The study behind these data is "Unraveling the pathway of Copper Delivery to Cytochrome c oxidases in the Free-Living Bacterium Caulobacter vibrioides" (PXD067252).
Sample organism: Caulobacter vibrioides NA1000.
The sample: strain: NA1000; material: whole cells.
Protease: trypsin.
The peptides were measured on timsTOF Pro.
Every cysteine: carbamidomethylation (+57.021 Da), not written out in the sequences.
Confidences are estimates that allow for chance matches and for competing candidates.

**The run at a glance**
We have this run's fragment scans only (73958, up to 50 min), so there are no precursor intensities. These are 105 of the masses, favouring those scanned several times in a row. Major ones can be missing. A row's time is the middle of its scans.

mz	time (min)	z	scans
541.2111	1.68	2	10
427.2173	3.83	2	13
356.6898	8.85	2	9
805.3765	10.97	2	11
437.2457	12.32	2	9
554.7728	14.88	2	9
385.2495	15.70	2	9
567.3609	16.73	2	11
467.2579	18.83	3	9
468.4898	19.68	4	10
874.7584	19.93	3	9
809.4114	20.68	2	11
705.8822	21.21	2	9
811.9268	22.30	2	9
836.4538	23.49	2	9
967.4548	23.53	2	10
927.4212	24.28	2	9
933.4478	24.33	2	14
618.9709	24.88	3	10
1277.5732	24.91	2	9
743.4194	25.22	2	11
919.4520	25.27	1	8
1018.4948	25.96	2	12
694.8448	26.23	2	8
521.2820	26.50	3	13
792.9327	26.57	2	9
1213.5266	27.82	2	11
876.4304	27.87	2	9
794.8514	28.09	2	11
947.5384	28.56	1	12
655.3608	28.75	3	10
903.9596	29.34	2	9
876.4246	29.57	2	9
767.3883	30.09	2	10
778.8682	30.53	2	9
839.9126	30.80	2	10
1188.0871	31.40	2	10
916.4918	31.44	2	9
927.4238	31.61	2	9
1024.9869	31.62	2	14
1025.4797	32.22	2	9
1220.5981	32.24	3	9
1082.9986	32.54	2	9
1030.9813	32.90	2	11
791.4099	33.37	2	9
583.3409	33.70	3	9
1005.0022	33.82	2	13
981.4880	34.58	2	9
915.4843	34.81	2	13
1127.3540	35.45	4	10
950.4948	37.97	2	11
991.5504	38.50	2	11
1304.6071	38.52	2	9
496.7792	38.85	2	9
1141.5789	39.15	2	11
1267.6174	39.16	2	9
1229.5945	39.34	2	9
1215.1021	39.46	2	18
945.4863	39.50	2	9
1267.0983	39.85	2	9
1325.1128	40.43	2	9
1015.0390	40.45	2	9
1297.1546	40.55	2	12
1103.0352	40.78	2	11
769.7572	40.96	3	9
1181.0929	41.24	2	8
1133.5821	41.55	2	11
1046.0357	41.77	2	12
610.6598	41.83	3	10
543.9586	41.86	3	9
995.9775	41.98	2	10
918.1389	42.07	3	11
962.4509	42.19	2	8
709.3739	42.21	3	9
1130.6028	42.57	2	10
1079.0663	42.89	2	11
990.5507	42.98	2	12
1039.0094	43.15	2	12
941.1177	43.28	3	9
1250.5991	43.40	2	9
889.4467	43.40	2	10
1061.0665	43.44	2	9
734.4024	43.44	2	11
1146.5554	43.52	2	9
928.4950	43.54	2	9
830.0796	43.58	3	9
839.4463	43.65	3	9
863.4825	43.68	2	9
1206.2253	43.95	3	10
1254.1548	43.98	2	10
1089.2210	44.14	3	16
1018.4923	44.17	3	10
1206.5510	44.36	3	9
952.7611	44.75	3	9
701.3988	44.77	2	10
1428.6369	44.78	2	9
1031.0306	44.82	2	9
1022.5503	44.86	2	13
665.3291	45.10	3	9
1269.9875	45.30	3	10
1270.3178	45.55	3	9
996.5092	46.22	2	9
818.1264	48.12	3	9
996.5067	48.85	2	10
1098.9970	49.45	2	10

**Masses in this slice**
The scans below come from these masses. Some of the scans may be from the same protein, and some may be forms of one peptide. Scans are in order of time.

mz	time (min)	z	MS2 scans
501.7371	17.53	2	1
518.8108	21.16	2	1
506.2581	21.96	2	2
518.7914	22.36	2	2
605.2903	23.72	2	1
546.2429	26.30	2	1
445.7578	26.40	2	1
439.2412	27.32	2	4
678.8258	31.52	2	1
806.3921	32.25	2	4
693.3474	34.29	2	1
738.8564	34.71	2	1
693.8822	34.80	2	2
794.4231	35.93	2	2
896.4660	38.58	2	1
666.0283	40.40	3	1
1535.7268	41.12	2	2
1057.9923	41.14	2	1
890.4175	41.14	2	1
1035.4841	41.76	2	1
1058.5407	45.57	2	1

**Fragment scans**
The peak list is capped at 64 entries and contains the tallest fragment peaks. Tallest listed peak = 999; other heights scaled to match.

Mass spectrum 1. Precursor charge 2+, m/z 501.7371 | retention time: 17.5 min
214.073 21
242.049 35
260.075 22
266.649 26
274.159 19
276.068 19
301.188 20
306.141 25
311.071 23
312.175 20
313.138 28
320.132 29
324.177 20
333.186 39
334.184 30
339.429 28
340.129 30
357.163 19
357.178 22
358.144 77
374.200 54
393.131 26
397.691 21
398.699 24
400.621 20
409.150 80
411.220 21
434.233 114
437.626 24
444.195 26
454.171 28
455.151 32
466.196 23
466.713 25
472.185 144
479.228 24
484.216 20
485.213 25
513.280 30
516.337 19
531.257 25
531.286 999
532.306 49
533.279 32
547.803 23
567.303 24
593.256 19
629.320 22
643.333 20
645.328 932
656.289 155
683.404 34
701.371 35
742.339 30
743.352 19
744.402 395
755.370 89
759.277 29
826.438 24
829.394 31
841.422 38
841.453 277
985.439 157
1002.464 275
Fragment matches: y3 +TGR = 333.186; y4 +T = 434.233; y5 +P = 531.286; b3 +CPV = 357.163; b4 +D = 472.185; y5-H2O = 513.280; b4-H2O = 454.171; parent = 1002.464; int(PTTG) = 357.178
Rank 1: CPVDPTTGR (prob. 0.95)
Protein: TonB-dependent receptor (CCNA_01042, A0A0H3C705) (or a close relative)

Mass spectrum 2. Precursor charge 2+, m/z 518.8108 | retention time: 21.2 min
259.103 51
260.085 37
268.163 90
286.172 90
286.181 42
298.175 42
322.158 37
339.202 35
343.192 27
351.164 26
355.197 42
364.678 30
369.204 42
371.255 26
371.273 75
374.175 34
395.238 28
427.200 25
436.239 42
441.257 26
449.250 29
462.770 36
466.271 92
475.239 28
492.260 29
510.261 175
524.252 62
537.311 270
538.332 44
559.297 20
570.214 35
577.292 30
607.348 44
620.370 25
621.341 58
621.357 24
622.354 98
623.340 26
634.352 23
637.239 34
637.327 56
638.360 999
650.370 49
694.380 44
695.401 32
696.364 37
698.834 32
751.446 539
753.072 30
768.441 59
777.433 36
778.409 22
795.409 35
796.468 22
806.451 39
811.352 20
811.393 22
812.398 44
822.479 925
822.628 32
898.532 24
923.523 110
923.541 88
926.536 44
Fragment matches: y3 +YRK = 466.271; y4 +A = 537.311; y5 +T = 638.360; y6 +I = 751.446; y7 +A = 822.479; y8 +T = 923.523; b3 +LTA = 286.172; y2-NH3 = 286.181; y3-NH3 = 449.250; y5-NH3 = 621.341; b3-H2O = 268.163
Rank 1: LTAITAYRK (prob. 0.99)
Protein: TonB-dependent receptor (CCNA_01042, A0A0H3C705)

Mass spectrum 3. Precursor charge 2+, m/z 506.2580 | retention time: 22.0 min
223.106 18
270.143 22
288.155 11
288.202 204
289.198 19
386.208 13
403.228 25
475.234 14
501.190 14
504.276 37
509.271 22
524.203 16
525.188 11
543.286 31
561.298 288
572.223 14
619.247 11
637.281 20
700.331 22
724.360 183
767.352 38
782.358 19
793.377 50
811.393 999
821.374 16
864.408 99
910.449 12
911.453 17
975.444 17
Fragment matches: y2 +IR = 288.202; y3 +D = 403.228; y4 +T = 504.276; y5 +G = 561.298; y6 +Y = 724.360; y7 +S = 811.393; b3 +TVS = 288.155; y5-H2O = 543.286; y7-H2O = 793.377; b3-H2O = 270.143
Rank 1: TVSYGTDIR (prob. 0.99)
Protein: TonB-dependent receptor (CCNA_01042, A0A0H3C705)

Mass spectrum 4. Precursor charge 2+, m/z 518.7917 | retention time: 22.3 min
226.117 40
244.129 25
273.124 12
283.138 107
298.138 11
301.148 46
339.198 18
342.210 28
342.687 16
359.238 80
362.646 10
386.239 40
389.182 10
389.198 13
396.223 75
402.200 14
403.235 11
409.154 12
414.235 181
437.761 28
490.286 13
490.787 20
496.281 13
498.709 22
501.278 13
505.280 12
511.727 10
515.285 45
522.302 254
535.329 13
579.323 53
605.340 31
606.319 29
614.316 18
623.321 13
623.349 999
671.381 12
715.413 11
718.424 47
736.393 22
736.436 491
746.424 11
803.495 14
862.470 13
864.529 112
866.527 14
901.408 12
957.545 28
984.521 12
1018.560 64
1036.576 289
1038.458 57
Fragment matches: y3 +AIR = 359.238; y4 +Y = 522.302; y5 +T = 623.349; y6 +I = 736.436; y7 +K = 864.529; y8++ +D = 490.286; b3 +GDK = 301.148; b4 +I = 414.235; b5 +T = 515.285; b8 +YAI = 862.470; y3-NH3 = 342.210; y4-NH3 = 505.280; y5-H2O = 605.340; y5-NH3 = 606.319; y6-H2O = 718.424; b3-H2O = 283.138; b4-H2O = 396.223; a4 = 386.239; parent = 1036.576; int(DK) = 244.129
Rank 1: GDKITYAIR (prob. 0.50); or GDKITYALR (prob. 0.50)
The I/L forms fit the peaks equally well.
Protein: TonB-dependent receptor (CCNA_01042, A0A0H3C705)

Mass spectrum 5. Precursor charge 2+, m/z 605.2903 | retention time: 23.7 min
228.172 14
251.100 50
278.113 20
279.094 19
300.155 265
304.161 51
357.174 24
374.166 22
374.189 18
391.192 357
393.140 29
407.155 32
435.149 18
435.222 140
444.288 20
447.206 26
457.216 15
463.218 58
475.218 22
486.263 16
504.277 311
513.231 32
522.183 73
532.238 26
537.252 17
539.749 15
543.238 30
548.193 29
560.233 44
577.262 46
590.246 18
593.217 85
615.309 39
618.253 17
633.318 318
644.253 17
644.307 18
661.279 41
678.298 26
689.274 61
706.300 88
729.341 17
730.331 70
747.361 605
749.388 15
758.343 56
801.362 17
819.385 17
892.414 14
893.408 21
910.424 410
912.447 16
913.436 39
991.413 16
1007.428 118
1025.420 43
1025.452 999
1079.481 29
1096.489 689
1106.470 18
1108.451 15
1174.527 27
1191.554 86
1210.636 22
Fragment matches: y2 +ER = 304.161; y3 +S = 391.192; y4 +I = 504.277; y5 +E = 633.318; y6 +N = 747.361; y6++ = 374.189; y7 +Y = 910.424; y8 +D = 1025.452; y8++ = 513.231; y9 +A = 1096.489; b3 +IAD = 300.155; b4 +Y = 463.218; b5 +N = 577.262; b6 +E = 706.300; b7 +I = 819.385; y3-NH3 = 374.166; y4-H2O = 486.263; y5-H2O = 615.309; y6-NH3 = 730.331; y7-H2O = 892.414; y7-NH3 = 893.408; y7-NH3++ = 447.206; y9-H2O++ = 539.749; b5-NH3 = 560.233; b6-NH3 = 689.274; a4 = 435.222; int(YN) = 278.113; int(NEI) = 357.174; int(DYN) = 393.140; int(YNE) = 407.155; int(DYNE) = 522.183
Rank 1: IADYNEISER (prob. 0.99)
Protein: TonB-dependent receptor (CCNA_01042, A0A0H3C705)

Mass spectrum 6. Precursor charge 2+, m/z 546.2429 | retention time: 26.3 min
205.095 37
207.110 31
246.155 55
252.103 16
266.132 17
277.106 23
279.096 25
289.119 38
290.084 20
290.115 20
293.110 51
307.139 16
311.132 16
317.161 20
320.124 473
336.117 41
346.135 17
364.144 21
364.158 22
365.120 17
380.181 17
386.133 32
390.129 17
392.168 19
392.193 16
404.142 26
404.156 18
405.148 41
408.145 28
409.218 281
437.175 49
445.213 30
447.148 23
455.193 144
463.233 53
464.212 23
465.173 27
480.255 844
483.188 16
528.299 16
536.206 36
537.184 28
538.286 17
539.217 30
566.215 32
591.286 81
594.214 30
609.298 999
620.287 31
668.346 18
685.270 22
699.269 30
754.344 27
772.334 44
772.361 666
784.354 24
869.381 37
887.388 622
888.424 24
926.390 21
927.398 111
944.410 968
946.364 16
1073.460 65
Fragment matches: y2 +AR = 246.155; y3 +Y = 409.218; y4 +A = 480.255; y5 +E = 609.298; y6 +Y = 772.361; y7 +D = 887.388; y8 +G = 944.410; b2 +FG = 205.095; b3 +D = 320.124; b4 +Y = 483.188; y3-NH3 = 392.193; y4-NH3 = 463.233; y5-H2O = 591.286; y6-H2O = 754.344; y7-H2O = 869.381; y8-H2O = 926.390; b4-H2O = 465.173; b5-H2O = 594.214; a4 = 455.193; int(DY) = 279.096; int(YE) = 293.110; int(GDY) = 336.117
Rank 1: FGDYEAYAR (prob. 0.99)
Protein: TonB-dependent receptor (CCNA_01042, A0A0H3C705)

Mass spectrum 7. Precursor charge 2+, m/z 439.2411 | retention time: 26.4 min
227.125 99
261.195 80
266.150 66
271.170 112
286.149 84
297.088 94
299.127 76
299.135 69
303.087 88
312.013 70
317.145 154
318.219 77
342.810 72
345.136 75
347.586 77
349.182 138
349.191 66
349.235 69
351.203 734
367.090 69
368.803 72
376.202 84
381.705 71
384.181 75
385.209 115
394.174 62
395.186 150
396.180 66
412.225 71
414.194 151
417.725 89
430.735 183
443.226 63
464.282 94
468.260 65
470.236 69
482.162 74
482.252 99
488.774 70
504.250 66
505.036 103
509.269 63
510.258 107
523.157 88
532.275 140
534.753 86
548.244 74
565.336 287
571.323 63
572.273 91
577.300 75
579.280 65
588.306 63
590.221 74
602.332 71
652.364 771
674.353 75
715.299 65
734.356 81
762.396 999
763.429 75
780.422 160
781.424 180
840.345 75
Fragment matches: y3 +FGK = 351.203; y4 +L = 464.282; y5 +T = 565.336; y6 +S = 652.364; y7 +Q = 780.422; b4 = 414.194; b6 +LF = 674.353; y7-H2O++ = 381.705; b5-H2O = 509.269; b5-NH3 = 510.258; parent-NH3++ = 430.735; int(QST-H2O) = 299.135; int(QST) = 317.145
Rank 1: PQSTLFGK (prob. 0.99)
Protein: TonB-dependent receptor (CCNA_01042, A0A0H3C705)

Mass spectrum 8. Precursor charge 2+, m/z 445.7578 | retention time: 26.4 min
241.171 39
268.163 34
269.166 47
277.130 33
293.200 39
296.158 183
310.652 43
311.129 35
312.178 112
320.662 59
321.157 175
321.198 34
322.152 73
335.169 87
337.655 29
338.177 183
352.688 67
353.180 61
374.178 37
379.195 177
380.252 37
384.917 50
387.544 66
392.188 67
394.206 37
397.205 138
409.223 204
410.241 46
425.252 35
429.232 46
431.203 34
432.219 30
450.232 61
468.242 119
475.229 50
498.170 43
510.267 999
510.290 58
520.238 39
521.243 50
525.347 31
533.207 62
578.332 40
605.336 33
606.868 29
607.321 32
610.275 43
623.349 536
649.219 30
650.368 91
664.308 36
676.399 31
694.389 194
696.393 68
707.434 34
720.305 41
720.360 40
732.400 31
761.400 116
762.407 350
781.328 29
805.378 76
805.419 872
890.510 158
Fragment matches: y2 +YR = 338.177; y3 +A = 409.223; y4 +T = 510.267; y5 +I = 623.349; y5++ = 312.178; y6 +A = 694.389; b3 +LT(-h2o)A = 268.163; y2-NH3 = 321.157; y3-NH3 = 392.188; y5-H2O = 605.336; parent = 890.510
Rank 1: LT(-h2o)AITAYR (prob. 0.90)
Protein: TonB-dependent receptor (CCNA_01042, A0A0H3C705)

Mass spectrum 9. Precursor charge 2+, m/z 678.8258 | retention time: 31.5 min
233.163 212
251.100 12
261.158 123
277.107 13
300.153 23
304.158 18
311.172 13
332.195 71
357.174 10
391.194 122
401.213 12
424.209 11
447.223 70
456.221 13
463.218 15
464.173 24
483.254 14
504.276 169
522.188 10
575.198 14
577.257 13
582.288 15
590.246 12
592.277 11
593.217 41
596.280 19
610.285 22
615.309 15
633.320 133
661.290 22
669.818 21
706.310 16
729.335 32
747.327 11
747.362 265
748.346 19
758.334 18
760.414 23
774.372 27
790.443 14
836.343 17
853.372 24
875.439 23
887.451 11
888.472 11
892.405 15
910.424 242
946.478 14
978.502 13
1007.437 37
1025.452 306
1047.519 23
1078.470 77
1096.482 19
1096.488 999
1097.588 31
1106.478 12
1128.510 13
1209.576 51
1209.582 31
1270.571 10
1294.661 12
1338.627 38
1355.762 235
Against scan 5, this peptide measures about 147.07 Da heavier. Recurring here: that scan's y2, y3, y4, y5, y6, y7, y8 and y9. Shifted by that mass: that scan's b3 to 447.223 (b4 here), b4 to 610.285 (b5 here), b6 to 853.372 (b7 here).
Fragment matches: y2 +ER = 304.158; y3 +S = 391.194; y4 +I = 504.276; y5 +E = 633.320; y6 +N = 747.362; y7 +Y = 910.424; y8 +D = 1025.452; y9 +A = 1096.488; y10 +I = 1209.576; b2 +FI = 261.158; b3 +A = 332.195; b4 +D = 447.223; b5 +Y = 610.285; b7 +NE = 853.372; y5-H2O = 615.309; y7-H2O = 892.405; y8-H2O = 1007.437; y9-H2O = 1078.470; y10-H2O++ = 596.280; b5-H2O = 592.277; b7-NH3 = 836.343; a2 = 233.163; a5 = 582.288; parent-H2O++ = 669.818; int(IAD) = 300.153; int(NEI) = 357.174; int(IADY) = 463.218; int(ADYN) = 464.173
Rank 1: FIADYNEISER (prob. 0.99)
Protein: TonB-dependent receptor (CCNA_01042, A0A0H3C705)
Probably co-isolated: ADAPILIDQEGGR (2+, m/z 677.85): y6 = 661.290; y7 = 774.372; y8 = 887.451; y10 = 1097.588

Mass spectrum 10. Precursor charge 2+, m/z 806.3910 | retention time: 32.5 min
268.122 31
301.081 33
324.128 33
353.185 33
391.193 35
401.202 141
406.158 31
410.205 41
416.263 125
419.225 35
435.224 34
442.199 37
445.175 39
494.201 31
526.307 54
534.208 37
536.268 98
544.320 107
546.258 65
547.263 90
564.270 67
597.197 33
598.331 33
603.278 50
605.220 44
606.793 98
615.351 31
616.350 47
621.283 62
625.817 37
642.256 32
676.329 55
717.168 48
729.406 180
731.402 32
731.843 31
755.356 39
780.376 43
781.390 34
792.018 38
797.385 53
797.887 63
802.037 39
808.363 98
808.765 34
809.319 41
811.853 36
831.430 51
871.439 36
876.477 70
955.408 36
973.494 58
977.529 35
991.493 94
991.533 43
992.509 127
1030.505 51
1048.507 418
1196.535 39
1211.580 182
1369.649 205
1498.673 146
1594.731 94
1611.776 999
Fragment matches: y3 +QLR = 416.263; y4 +Q = 544.320; y5 +A = 615.351; y6 +N = 729.406; y7 +F = 876.477; y8 +N(deam) = 991.493; y9 +G = 1048.507; y10 +Y = 1211.580; y12 +GT = 1369.649; y13 +E = 1498.673; b4 = 401.202; b5 +Y = 564.270; b6 +G = 621.283; b11 = 1196.535; y4-H2O = 526.307; y5-NH3 = 598.331; y12-H2O++ = 676.329; b5-H2O = 546.258; b6-H2O = 603.278; a5 = 536.268; parent-H2O++ = 797.385; parent-NH3++ = 797.887; parent = 1611.776
Rank 1: IEGTYGN(deam)FNAQQLR (prob. 0.99)
Protein: TonB-dependent receptor (CCNA_01042, A0A0H3C705)

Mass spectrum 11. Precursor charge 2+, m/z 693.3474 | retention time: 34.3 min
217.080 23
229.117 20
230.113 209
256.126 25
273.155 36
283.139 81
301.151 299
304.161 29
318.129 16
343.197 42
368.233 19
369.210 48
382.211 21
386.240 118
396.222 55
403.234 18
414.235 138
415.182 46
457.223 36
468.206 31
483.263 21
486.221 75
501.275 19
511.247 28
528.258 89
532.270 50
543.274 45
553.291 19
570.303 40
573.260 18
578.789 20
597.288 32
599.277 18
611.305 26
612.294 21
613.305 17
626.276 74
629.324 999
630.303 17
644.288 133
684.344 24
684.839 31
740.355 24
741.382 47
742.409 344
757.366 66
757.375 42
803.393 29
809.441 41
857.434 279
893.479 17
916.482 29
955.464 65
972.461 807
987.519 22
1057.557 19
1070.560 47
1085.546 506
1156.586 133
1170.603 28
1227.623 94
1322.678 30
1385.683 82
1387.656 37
Fragment matches: y2 +ER = 304.161; y3 +V = 403.234; y4 +E = 532.270; y5 +P = 629.324; y6 +L = 742.409; y7 +D = 857.434; y8 +D = 972.461; y9 +L = 1085.546; y9++ = 543.274; y10 +A = 1156.586; y10++ = 578.789; y11 +A = 1227.623; b3 +SAA = 230.113; b4 +A = 301.151; b5 +L = 414.235; b7 +DD = 644.288; b8 +L = 757.375; y5-NH3 = 612.294; b4-H2O = 283.139; b5-H2O = 396.222; b6-H2O = 511.247; b7-H2O = 626.276; a4 = 273.155; a5 = 386.240; parent-H2O++ = 684.344; parent-NH3++ = 684.839; parent = 1385.683; int(LD) = 229.117; int(ALDD) = 415.182
Rank 1: SAAALDDLPEVER (prob. 0.99)
Protein: TonB-dependent receptor (CCNA_01042, A0A0H3C705)

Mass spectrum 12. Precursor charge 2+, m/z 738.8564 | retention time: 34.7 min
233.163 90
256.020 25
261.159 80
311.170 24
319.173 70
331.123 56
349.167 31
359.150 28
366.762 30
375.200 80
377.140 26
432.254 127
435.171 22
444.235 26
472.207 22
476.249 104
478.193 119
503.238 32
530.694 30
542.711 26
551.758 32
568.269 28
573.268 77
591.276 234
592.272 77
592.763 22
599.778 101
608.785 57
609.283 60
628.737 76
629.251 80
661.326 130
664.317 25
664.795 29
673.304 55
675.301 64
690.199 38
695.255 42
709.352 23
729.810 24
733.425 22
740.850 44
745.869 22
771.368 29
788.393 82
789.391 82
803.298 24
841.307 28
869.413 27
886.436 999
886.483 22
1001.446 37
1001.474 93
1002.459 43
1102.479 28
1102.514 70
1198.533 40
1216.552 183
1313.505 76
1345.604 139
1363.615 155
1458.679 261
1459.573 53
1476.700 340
Fragment matches: y3 +SGR = 319.173; y4 +L = 432.254; y6 +ND = 661.326; y7 +Q = 789.391; y8 +P = 886.436; y9 +D = 1001.474; y10 +T = 1102.514; y10++ = 551.758; y11 +N = 1216.552; y11++ = 608.785; y12 +F = 1363.615; b2 +IF = 261.159; b3 +N = 375.200; b4 +T = 476.249; b5 +D = 591.276; y7-H2O = 771.368; y8-NH3 = 869.413; y11-H2O = 1198.533; y11-H2O++ = 599.778; y12-H2O = 1345.604; y12-H2O++ = 673.304; b5-H2O = 573.268; a2 = 233.163; parent = 1476.700; int(NTD) = 331.123; int(FNTD) = 478.193; int(PQNDL) = 568.269; y11++ isotope = 609.283
Rank 1: IFNTDPQNDLSGR (prob. 0.99)
Protein: TonB-dependent receptor (CCNA_01042, A0A0H3C705)

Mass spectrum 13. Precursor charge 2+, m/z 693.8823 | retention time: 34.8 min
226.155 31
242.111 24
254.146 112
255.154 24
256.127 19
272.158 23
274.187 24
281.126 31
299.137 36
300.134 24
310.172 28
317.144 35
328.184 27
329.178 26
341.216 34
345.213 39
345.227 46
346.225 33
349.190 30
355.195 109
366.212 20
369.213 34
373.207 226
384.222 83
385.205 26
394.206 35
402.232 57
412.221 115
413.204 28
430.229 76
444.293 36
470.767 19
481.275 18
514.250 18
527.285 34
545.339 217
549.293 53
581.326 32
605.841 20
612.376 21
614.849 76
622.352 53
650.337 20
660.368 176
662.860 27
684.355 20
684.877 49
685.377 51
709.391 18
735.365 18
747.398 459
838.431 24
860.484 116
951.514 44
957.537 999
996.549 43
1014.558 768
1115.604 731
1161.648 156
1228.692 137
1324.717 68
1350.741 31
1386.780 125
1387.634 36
Fragment matches: y2 +VR = 274.187; y3 +A = 345.227; y4 +V = 444.293; y5 +T = 545.339; y6 +D = 660.368; y7 +S = 747.398; y8 +L = 860.484; y9 +P = 957.537; y10 +G = 1014.558; y11 +T = 1115.604; y12 +I = 1228.692; y12++ = 614.849; b3 +GTI = 272.158; b4 +T = 373.207; b5 +G = 430.229; b6 +P = 527.285; y10-H2O = 996.549; y12-H2O++ = 605.841; b4-H2O = 355.195; b5-H2O = 412.221; b7-H2O = 622.352; b8-H2O = 709.391; a4 = 345.213; a5 = 402.232; parent-H2O++ = 684.877; parent-NH3++ = 685.377; int(TGP) = 256.127; int(ITGP) = 369.213; int(PLSD) = 413.204; int(PLSDT) = 514.250
Rank 1: GTITGPLSDTVAVR (prob. 0.99)
Protein: TonB-dependent receptor (CCNA_01042, A0A0H3C705)

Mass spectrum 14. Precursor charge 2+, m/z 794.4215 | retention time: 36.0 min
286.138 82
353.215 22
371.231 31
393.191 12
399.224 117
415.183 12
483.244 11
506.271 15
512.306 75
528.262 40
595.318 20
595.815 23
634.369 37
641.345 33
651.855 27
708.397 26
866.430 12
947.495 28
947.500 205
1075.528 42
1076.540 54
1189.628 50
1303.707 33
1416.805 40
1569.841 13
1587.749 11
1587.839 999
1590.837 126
Fragment matches: y3 +SMR = 393.191; y4 +L = 506.271; y5 +K = 634.369; y8 +PTD = 947.500; y9 +E = 1076.540; y10 +I = 1189.628; y10++ = 595.318; y11++ +L = 651.855; y12++ +L = 708.397; b3 +GDL = 286.138; b4 +L = 399.224; b5 +I = 512.306; b6 +E = 641.345; a4 = 371.231; parent = 1587.839; y10++ isotope = 595.815
Rank 1: GDLLIEPTDKLSMR (prob. 0.99)
Protein: TonB-dependent receptor (CCNA_01042, A0A0H3C705)

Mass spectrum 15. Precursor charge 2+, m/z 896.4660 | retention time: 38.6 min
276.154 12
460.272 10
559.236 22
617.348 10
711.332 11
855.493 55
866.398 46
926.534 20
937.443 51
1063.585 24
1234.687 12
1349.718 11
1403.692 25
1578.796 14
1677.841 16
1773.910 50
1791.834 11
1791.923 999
Fragment matches: none made
Rank 1: unknown

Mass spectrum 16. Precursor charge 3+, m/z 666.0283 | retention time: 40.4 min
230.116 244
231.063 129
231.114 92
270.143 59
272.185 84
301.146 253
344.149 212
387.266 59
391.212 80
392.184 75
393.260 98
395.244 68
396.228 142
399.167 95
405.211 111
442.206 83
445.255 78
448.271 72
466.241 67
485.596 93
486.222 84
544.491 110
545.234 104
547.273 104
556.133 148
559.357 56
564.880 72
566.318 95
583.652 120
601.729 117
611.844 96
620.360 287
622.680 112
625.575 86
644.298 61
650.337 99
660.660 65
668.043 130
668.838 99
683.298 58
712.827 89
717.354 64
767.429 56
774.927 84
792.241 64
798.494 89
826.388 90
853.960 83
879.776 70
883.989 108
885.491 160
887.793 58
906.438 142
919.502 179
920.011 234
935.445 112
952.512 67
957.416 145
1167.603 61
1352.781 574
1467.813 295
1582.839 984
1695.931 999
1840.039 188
Against scan 11, the neutral mass is about 610.38 Da heavier. Shared peaks include that scan's b3, b4 and b7. Moved by the same mass, divided by the ion's charge: scan 11's y6 to 1352.781 (y11 here), y7 to 1467.813 (y12 here), y8 to 1582.839 (y13 here), y9 to 1695.931 (y14 here), y10++ to 883.989 (y15++ here).
Fragment matches: y3 +VLR = 387.266; y6++ +RIE = 393.260; y10++ = 620.360; y11 +L = 1352.781; y12 +D = 1467.813; y13 +D = 1582.839; y14 +L = 1695.931; y15++ +A = 883.989; y16++ +A = 919.502; b3 +SAA = 230.116; b4 +A = 301.146; b7 +LDD = 644.298; y10-NH3++ = 611.844; b5-H2O = 396.228; int(DD) = 231.063; y16++ isotope = 920.011
Rank 1: SAAALDDLPEVERIEVLR (prob. 0.99)
Protein: TonB-dependent receptor (CCNA_01042, A0A0H3C705)

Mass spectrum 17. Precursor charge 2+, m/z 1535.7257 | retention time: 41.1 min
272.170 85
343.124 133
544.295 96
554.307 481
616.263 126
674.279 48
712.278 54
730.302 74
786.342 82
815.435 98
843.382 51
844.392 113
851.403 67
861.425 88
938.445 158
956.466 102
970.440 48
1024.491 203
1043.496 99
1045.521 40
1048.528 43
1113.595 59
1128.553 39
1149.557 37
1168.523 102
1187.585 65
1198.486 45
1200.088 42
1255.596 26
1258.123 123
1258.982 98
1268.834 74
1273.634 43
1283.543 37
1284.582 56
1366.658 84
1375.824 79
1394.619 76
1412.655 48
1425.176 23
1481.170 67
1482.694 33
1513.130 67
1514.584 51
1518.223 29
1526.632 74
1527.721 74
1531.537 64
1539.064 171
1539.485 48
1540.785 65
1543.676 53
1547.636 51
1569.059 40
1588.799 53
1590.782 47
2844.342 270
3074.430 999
Fragment matches: y2 +PR = 272.170; y5 +PNA = 554.307; y8 +SGY = 861.425; y9 +Y = 1024.491; y11 +GS = 1168.523; y12 +D = 1283.543; b7 = 730.302; b8 +L = 843.382; b9 +I = 956.466; b10 +S = 1043.496; b15 = 1588.799; y8-NH3 = 844.392; y13-NH3 = 1394.619; b7-H2O = 712.278; b9-H2O = 938.445
Rank 1: NLTNDDGLISTFPTVAQDGSYSGYPNAPR (prob. 0.90)
Protein: TonB-dependent receptor (CCNA_01042, A0A0H3C705)

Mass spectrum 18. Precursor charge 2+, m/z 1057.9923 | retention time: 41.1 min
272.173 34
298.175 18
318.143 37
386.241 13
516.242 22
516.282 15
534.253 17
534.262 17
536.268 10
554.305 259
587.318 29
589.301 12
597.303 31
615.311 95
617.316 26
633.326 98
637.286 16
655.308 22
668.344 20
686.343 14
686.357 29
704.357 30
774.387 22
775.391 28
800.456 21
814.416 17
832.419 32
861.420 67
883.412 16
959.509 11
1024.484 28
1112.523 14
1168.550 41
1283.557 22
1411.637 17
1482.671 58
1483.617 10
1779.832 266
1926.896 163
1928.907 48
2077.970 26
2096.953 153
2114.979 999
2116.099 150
Relative to scan 17, this peptide measures about 955.47 Da lighter. Shared peaks include scan 17's y2, y5, y8, y9, y11 and y12. Moved by the same mass: scan 17's b15 to 633.326 (b6 here).
Fragment matches: y2 +PR = 272.173; y5 +PNA = 554.305; y7 +GY = 774.387; y8 +S = 861.420; y9 +Y = 1024.484; y11 +GS = 1168.550; y12 +D = 1283.557; y13 +Q = 1411.637; y14 +A = 1482.671; y17 +PTV = 1779.832; y18 +F = 1926.896; b5 = 534.253; b6 +V = 633.326; b7 +A = 704.357; b8 +Q = 832.419; b3-H2O = 318.143; b5-H2O = 516.242; b6-H2O = 615.311; b7-H2O = 686.357; b8-H2O = 814.416; parent = 2114.979; int(PTV) = 298.175
Rank 1: STFPTVAQDGSYSGYPNAPR (prob. 0.99)
Protein: TonB-dependent receptor (CCNA_01042, A0A0H3C705)

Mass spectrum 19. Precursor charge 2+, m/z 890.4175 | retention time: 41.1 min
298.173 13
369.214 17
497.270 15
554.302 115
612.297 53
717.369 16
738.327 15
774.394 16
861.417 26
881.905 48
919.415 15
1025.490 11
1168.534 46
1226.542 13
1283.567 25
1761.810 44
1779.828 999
Compared with scan 18, this peptide measures about 335.15 Da lighter. The peaks in common include that scan's y5, y7, y8, y11 and y12. Shifted by that mass: that scan's b6 to 298.173 (b3 here), b7 to 369.214 (b4 here), b8 to 497.270 (b5 here).
Fragment matches: y5 = 554.302; y6 +Y = 717.369; y7 +G = 774.394; y8 +S = 861.417; y11 +GSY = 1168.534; y12 +D = 1283.567; b3 +PTV = 298.173; b4 +A = 369.214; b5 +Q = 497.270; b6 +D = 612.297; b9 +GSY = 919.415; b12 +SGY = 1226.542; b8-H2O = 738.327; parent-NH3++ = 881.905; parent = 1779.828
Rank 1: PTVAQDGSYSGYPNAPR (prob. 0.99)
Protein: TonB-dependent receptor (CCNA_01042, A0A0H3C705)

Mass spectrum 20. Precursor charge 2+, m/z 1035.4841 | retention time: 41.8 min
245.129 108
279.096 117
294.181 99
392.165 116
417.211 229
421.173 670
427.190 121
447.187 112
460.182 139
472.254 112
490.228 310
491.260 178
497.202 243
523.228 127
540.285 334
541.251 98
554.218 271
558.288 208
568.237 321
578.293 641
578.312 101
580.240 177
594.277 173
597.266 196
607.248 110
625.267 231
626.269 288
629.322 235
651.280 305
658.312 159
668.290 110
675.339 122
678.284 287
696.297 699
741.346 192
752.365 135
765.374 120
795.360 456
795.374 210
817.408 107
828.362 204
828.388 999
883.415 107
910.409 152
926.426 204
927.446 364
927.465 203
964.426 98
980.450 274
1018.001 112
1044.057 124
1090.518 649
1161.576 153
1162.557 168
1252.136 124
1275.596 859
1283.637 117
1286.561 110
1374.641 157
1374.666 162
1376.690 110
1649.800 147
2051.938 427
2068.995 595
Fragment matches: y4 = 491.260; y5 +S = 578.293; y6 +Y = 741.346; y7 +S = 828.388; y8 +V = 927.465; y9 +Y = 1090.518; y10 +A = 1161.576; y11 +N = 1275.596; y12 +V = 1374.666; y15 +FGA = 1649.800; b4 = 421.173; b5 +F = 568.237; b6 +G = 625.267; b7 +A = 696.297; b8 +V = 795.374; b10 +NA = 980.450; b6-H2O = 607.248; b7-H2O = 678.284; a6 = 597.266; int(YD) = 279.096; int(AYDF) = 497.202
Rank 1: AAYDFGAVNAYVSYSTGWK (prob. 0.99)
Protein: TonB-dependent receptor (CCNA_01042, A0A0H3C705)

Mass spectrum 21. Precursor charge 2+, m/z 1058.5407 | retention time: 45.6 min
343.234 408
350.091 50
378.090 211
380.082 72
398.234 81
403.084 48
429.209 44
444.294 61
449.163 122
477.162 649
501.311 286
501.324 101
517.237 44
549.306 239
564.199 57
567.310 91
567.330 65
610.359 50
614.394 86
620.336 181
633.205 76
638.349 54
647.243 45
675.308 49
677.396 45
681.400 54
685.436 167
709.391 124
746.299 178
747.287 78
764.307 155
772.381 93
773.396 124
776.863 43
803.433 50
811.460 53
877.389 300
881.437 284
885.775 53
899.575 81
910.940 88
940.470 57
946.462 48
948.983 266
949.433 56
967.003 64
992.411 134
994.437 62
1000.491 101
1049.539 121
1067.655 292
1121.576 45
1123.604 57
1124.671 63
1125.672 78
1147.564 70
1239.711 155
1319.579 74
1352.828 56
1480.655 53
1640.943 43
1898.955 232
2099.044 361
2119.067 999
Fragment matches: y4 = 444.294; y5 +G = 501.311; y6 +I = 614.394; y7 +A = 685.436; y9 +TL = 899.575; y11 +PA = 1067.655; y12 +G = 1124.671; y13 +N(deam) = 1239.711; b3 +CCG = 378.090; b4 +V = 477.162; b5 +S = 564.199; b7 +SI = 764.307; b8 +L = 877.389; b9 +N(deam) = 992.411; y17-H2O++ = 811.460; b6-H2O = 633.205; b7-H2O = 746.299; a3 = 350.091; a4 = 449.163; parent-H2O++ = 1049.539; y12 isotope = 1125.672
Rank 1: CCGVSSILN(deam)GPATLAIGGVLR (prob. 0.99)
Protein: TonB-dependent receptor (CCNA_01042, A0A0H3C705)

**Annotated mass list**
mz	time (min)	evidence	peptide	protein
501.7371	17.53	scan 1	CPVDPTTGR	TonB-dependent receptor (A0A0H3C705) (or a close relative)
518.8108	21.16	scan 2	LTAITAYRK	TonB-dependent receptor (A0A0H3C705)
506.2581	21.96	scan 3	TVSYGTDIR	TonB-dependent receptor (A0A0H3C705)
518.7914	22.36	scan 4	GDKITYAIR (I or L uncertain)	TonB-dependent receptor (A0A0H3C705)
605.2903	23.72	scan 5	IADYNEISER	TonB-dependent receptor (A0A0H3C705)
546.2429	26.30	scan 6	FGDYEAYAR	TonB-dependent receptor (A0A0H3C705)
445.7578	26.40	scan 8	LT(-h2o)AITAYR	TonB-dependent receptor (A0A0H3C705)
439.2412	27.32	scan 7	PQSTLFGK	TonB-dependent receptor (A0A0H3C705)
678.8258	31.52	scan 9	FIADYNEISER	TonB-dependent receptor (A0A0H3C705)
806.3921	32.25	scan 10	IEGTYGN(deam)FNAQQLR	TonB-dependent receptor (A0A0H3C705)
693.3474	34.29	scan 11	SAAALDDLPEVER	TonB-dependent receptor (A0A0H3C705)
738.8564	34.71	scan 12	IFNTDPQNDLSGR	TonB-dependent receptor (A0A0H3C705)
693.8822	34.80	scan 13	GTITGPLSDTVAVR	TonB-dependent receptor (A0A0H3C705)
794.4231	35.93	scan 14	GDLLIEPTDKLSMR	TonB-dependent receptor (A0A0H3C705)
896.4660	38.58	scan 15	unassigned	-
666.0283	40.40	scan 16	SAAALDDLPEVERIEVLR	TonB-dependent receptor (A0A0H3C705)
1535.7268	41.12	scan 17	NLTNDDGLISTFPTVAQDGSYSGYPNAPR	TonB-dependent receptor (A0A0H3C705)
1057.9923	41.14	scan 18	STFPTVAQDGSYSGYPNAPR	TonB-dependent receptor (A0A0H3C705)
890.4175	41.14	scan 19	PTVAQDGSYSGYPNAPR	TonB-dependent receptor (A0A0H3C705)
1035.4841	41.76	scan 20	AAYDFGAVNAYVSYSTGWK	TonB-dependent receptor (A0A0H3C705)
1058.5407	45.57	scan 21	CCGVSSILN(deam)GPATLAIGGVLR	TonB-dependent receptor (A0A0H3C705)

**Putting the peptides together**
- Scans 1, 2, 3, 4, 5, 6, 7, 8, 9, 10, 11, 12, 13, 14, 16, 17, 18, 19, 20 and 21: 20 peptides of TonB-dependent receptor (CCNA_01042, A0A0H3C705). These scans cover residues 122-139, 141-148, 170-197, 228-273, 288-300, 315-323, 383-391, 553-580, 699-707, 737-745 and 793-821 of its 831 residues. 1 of the peptides could also come from a close relative.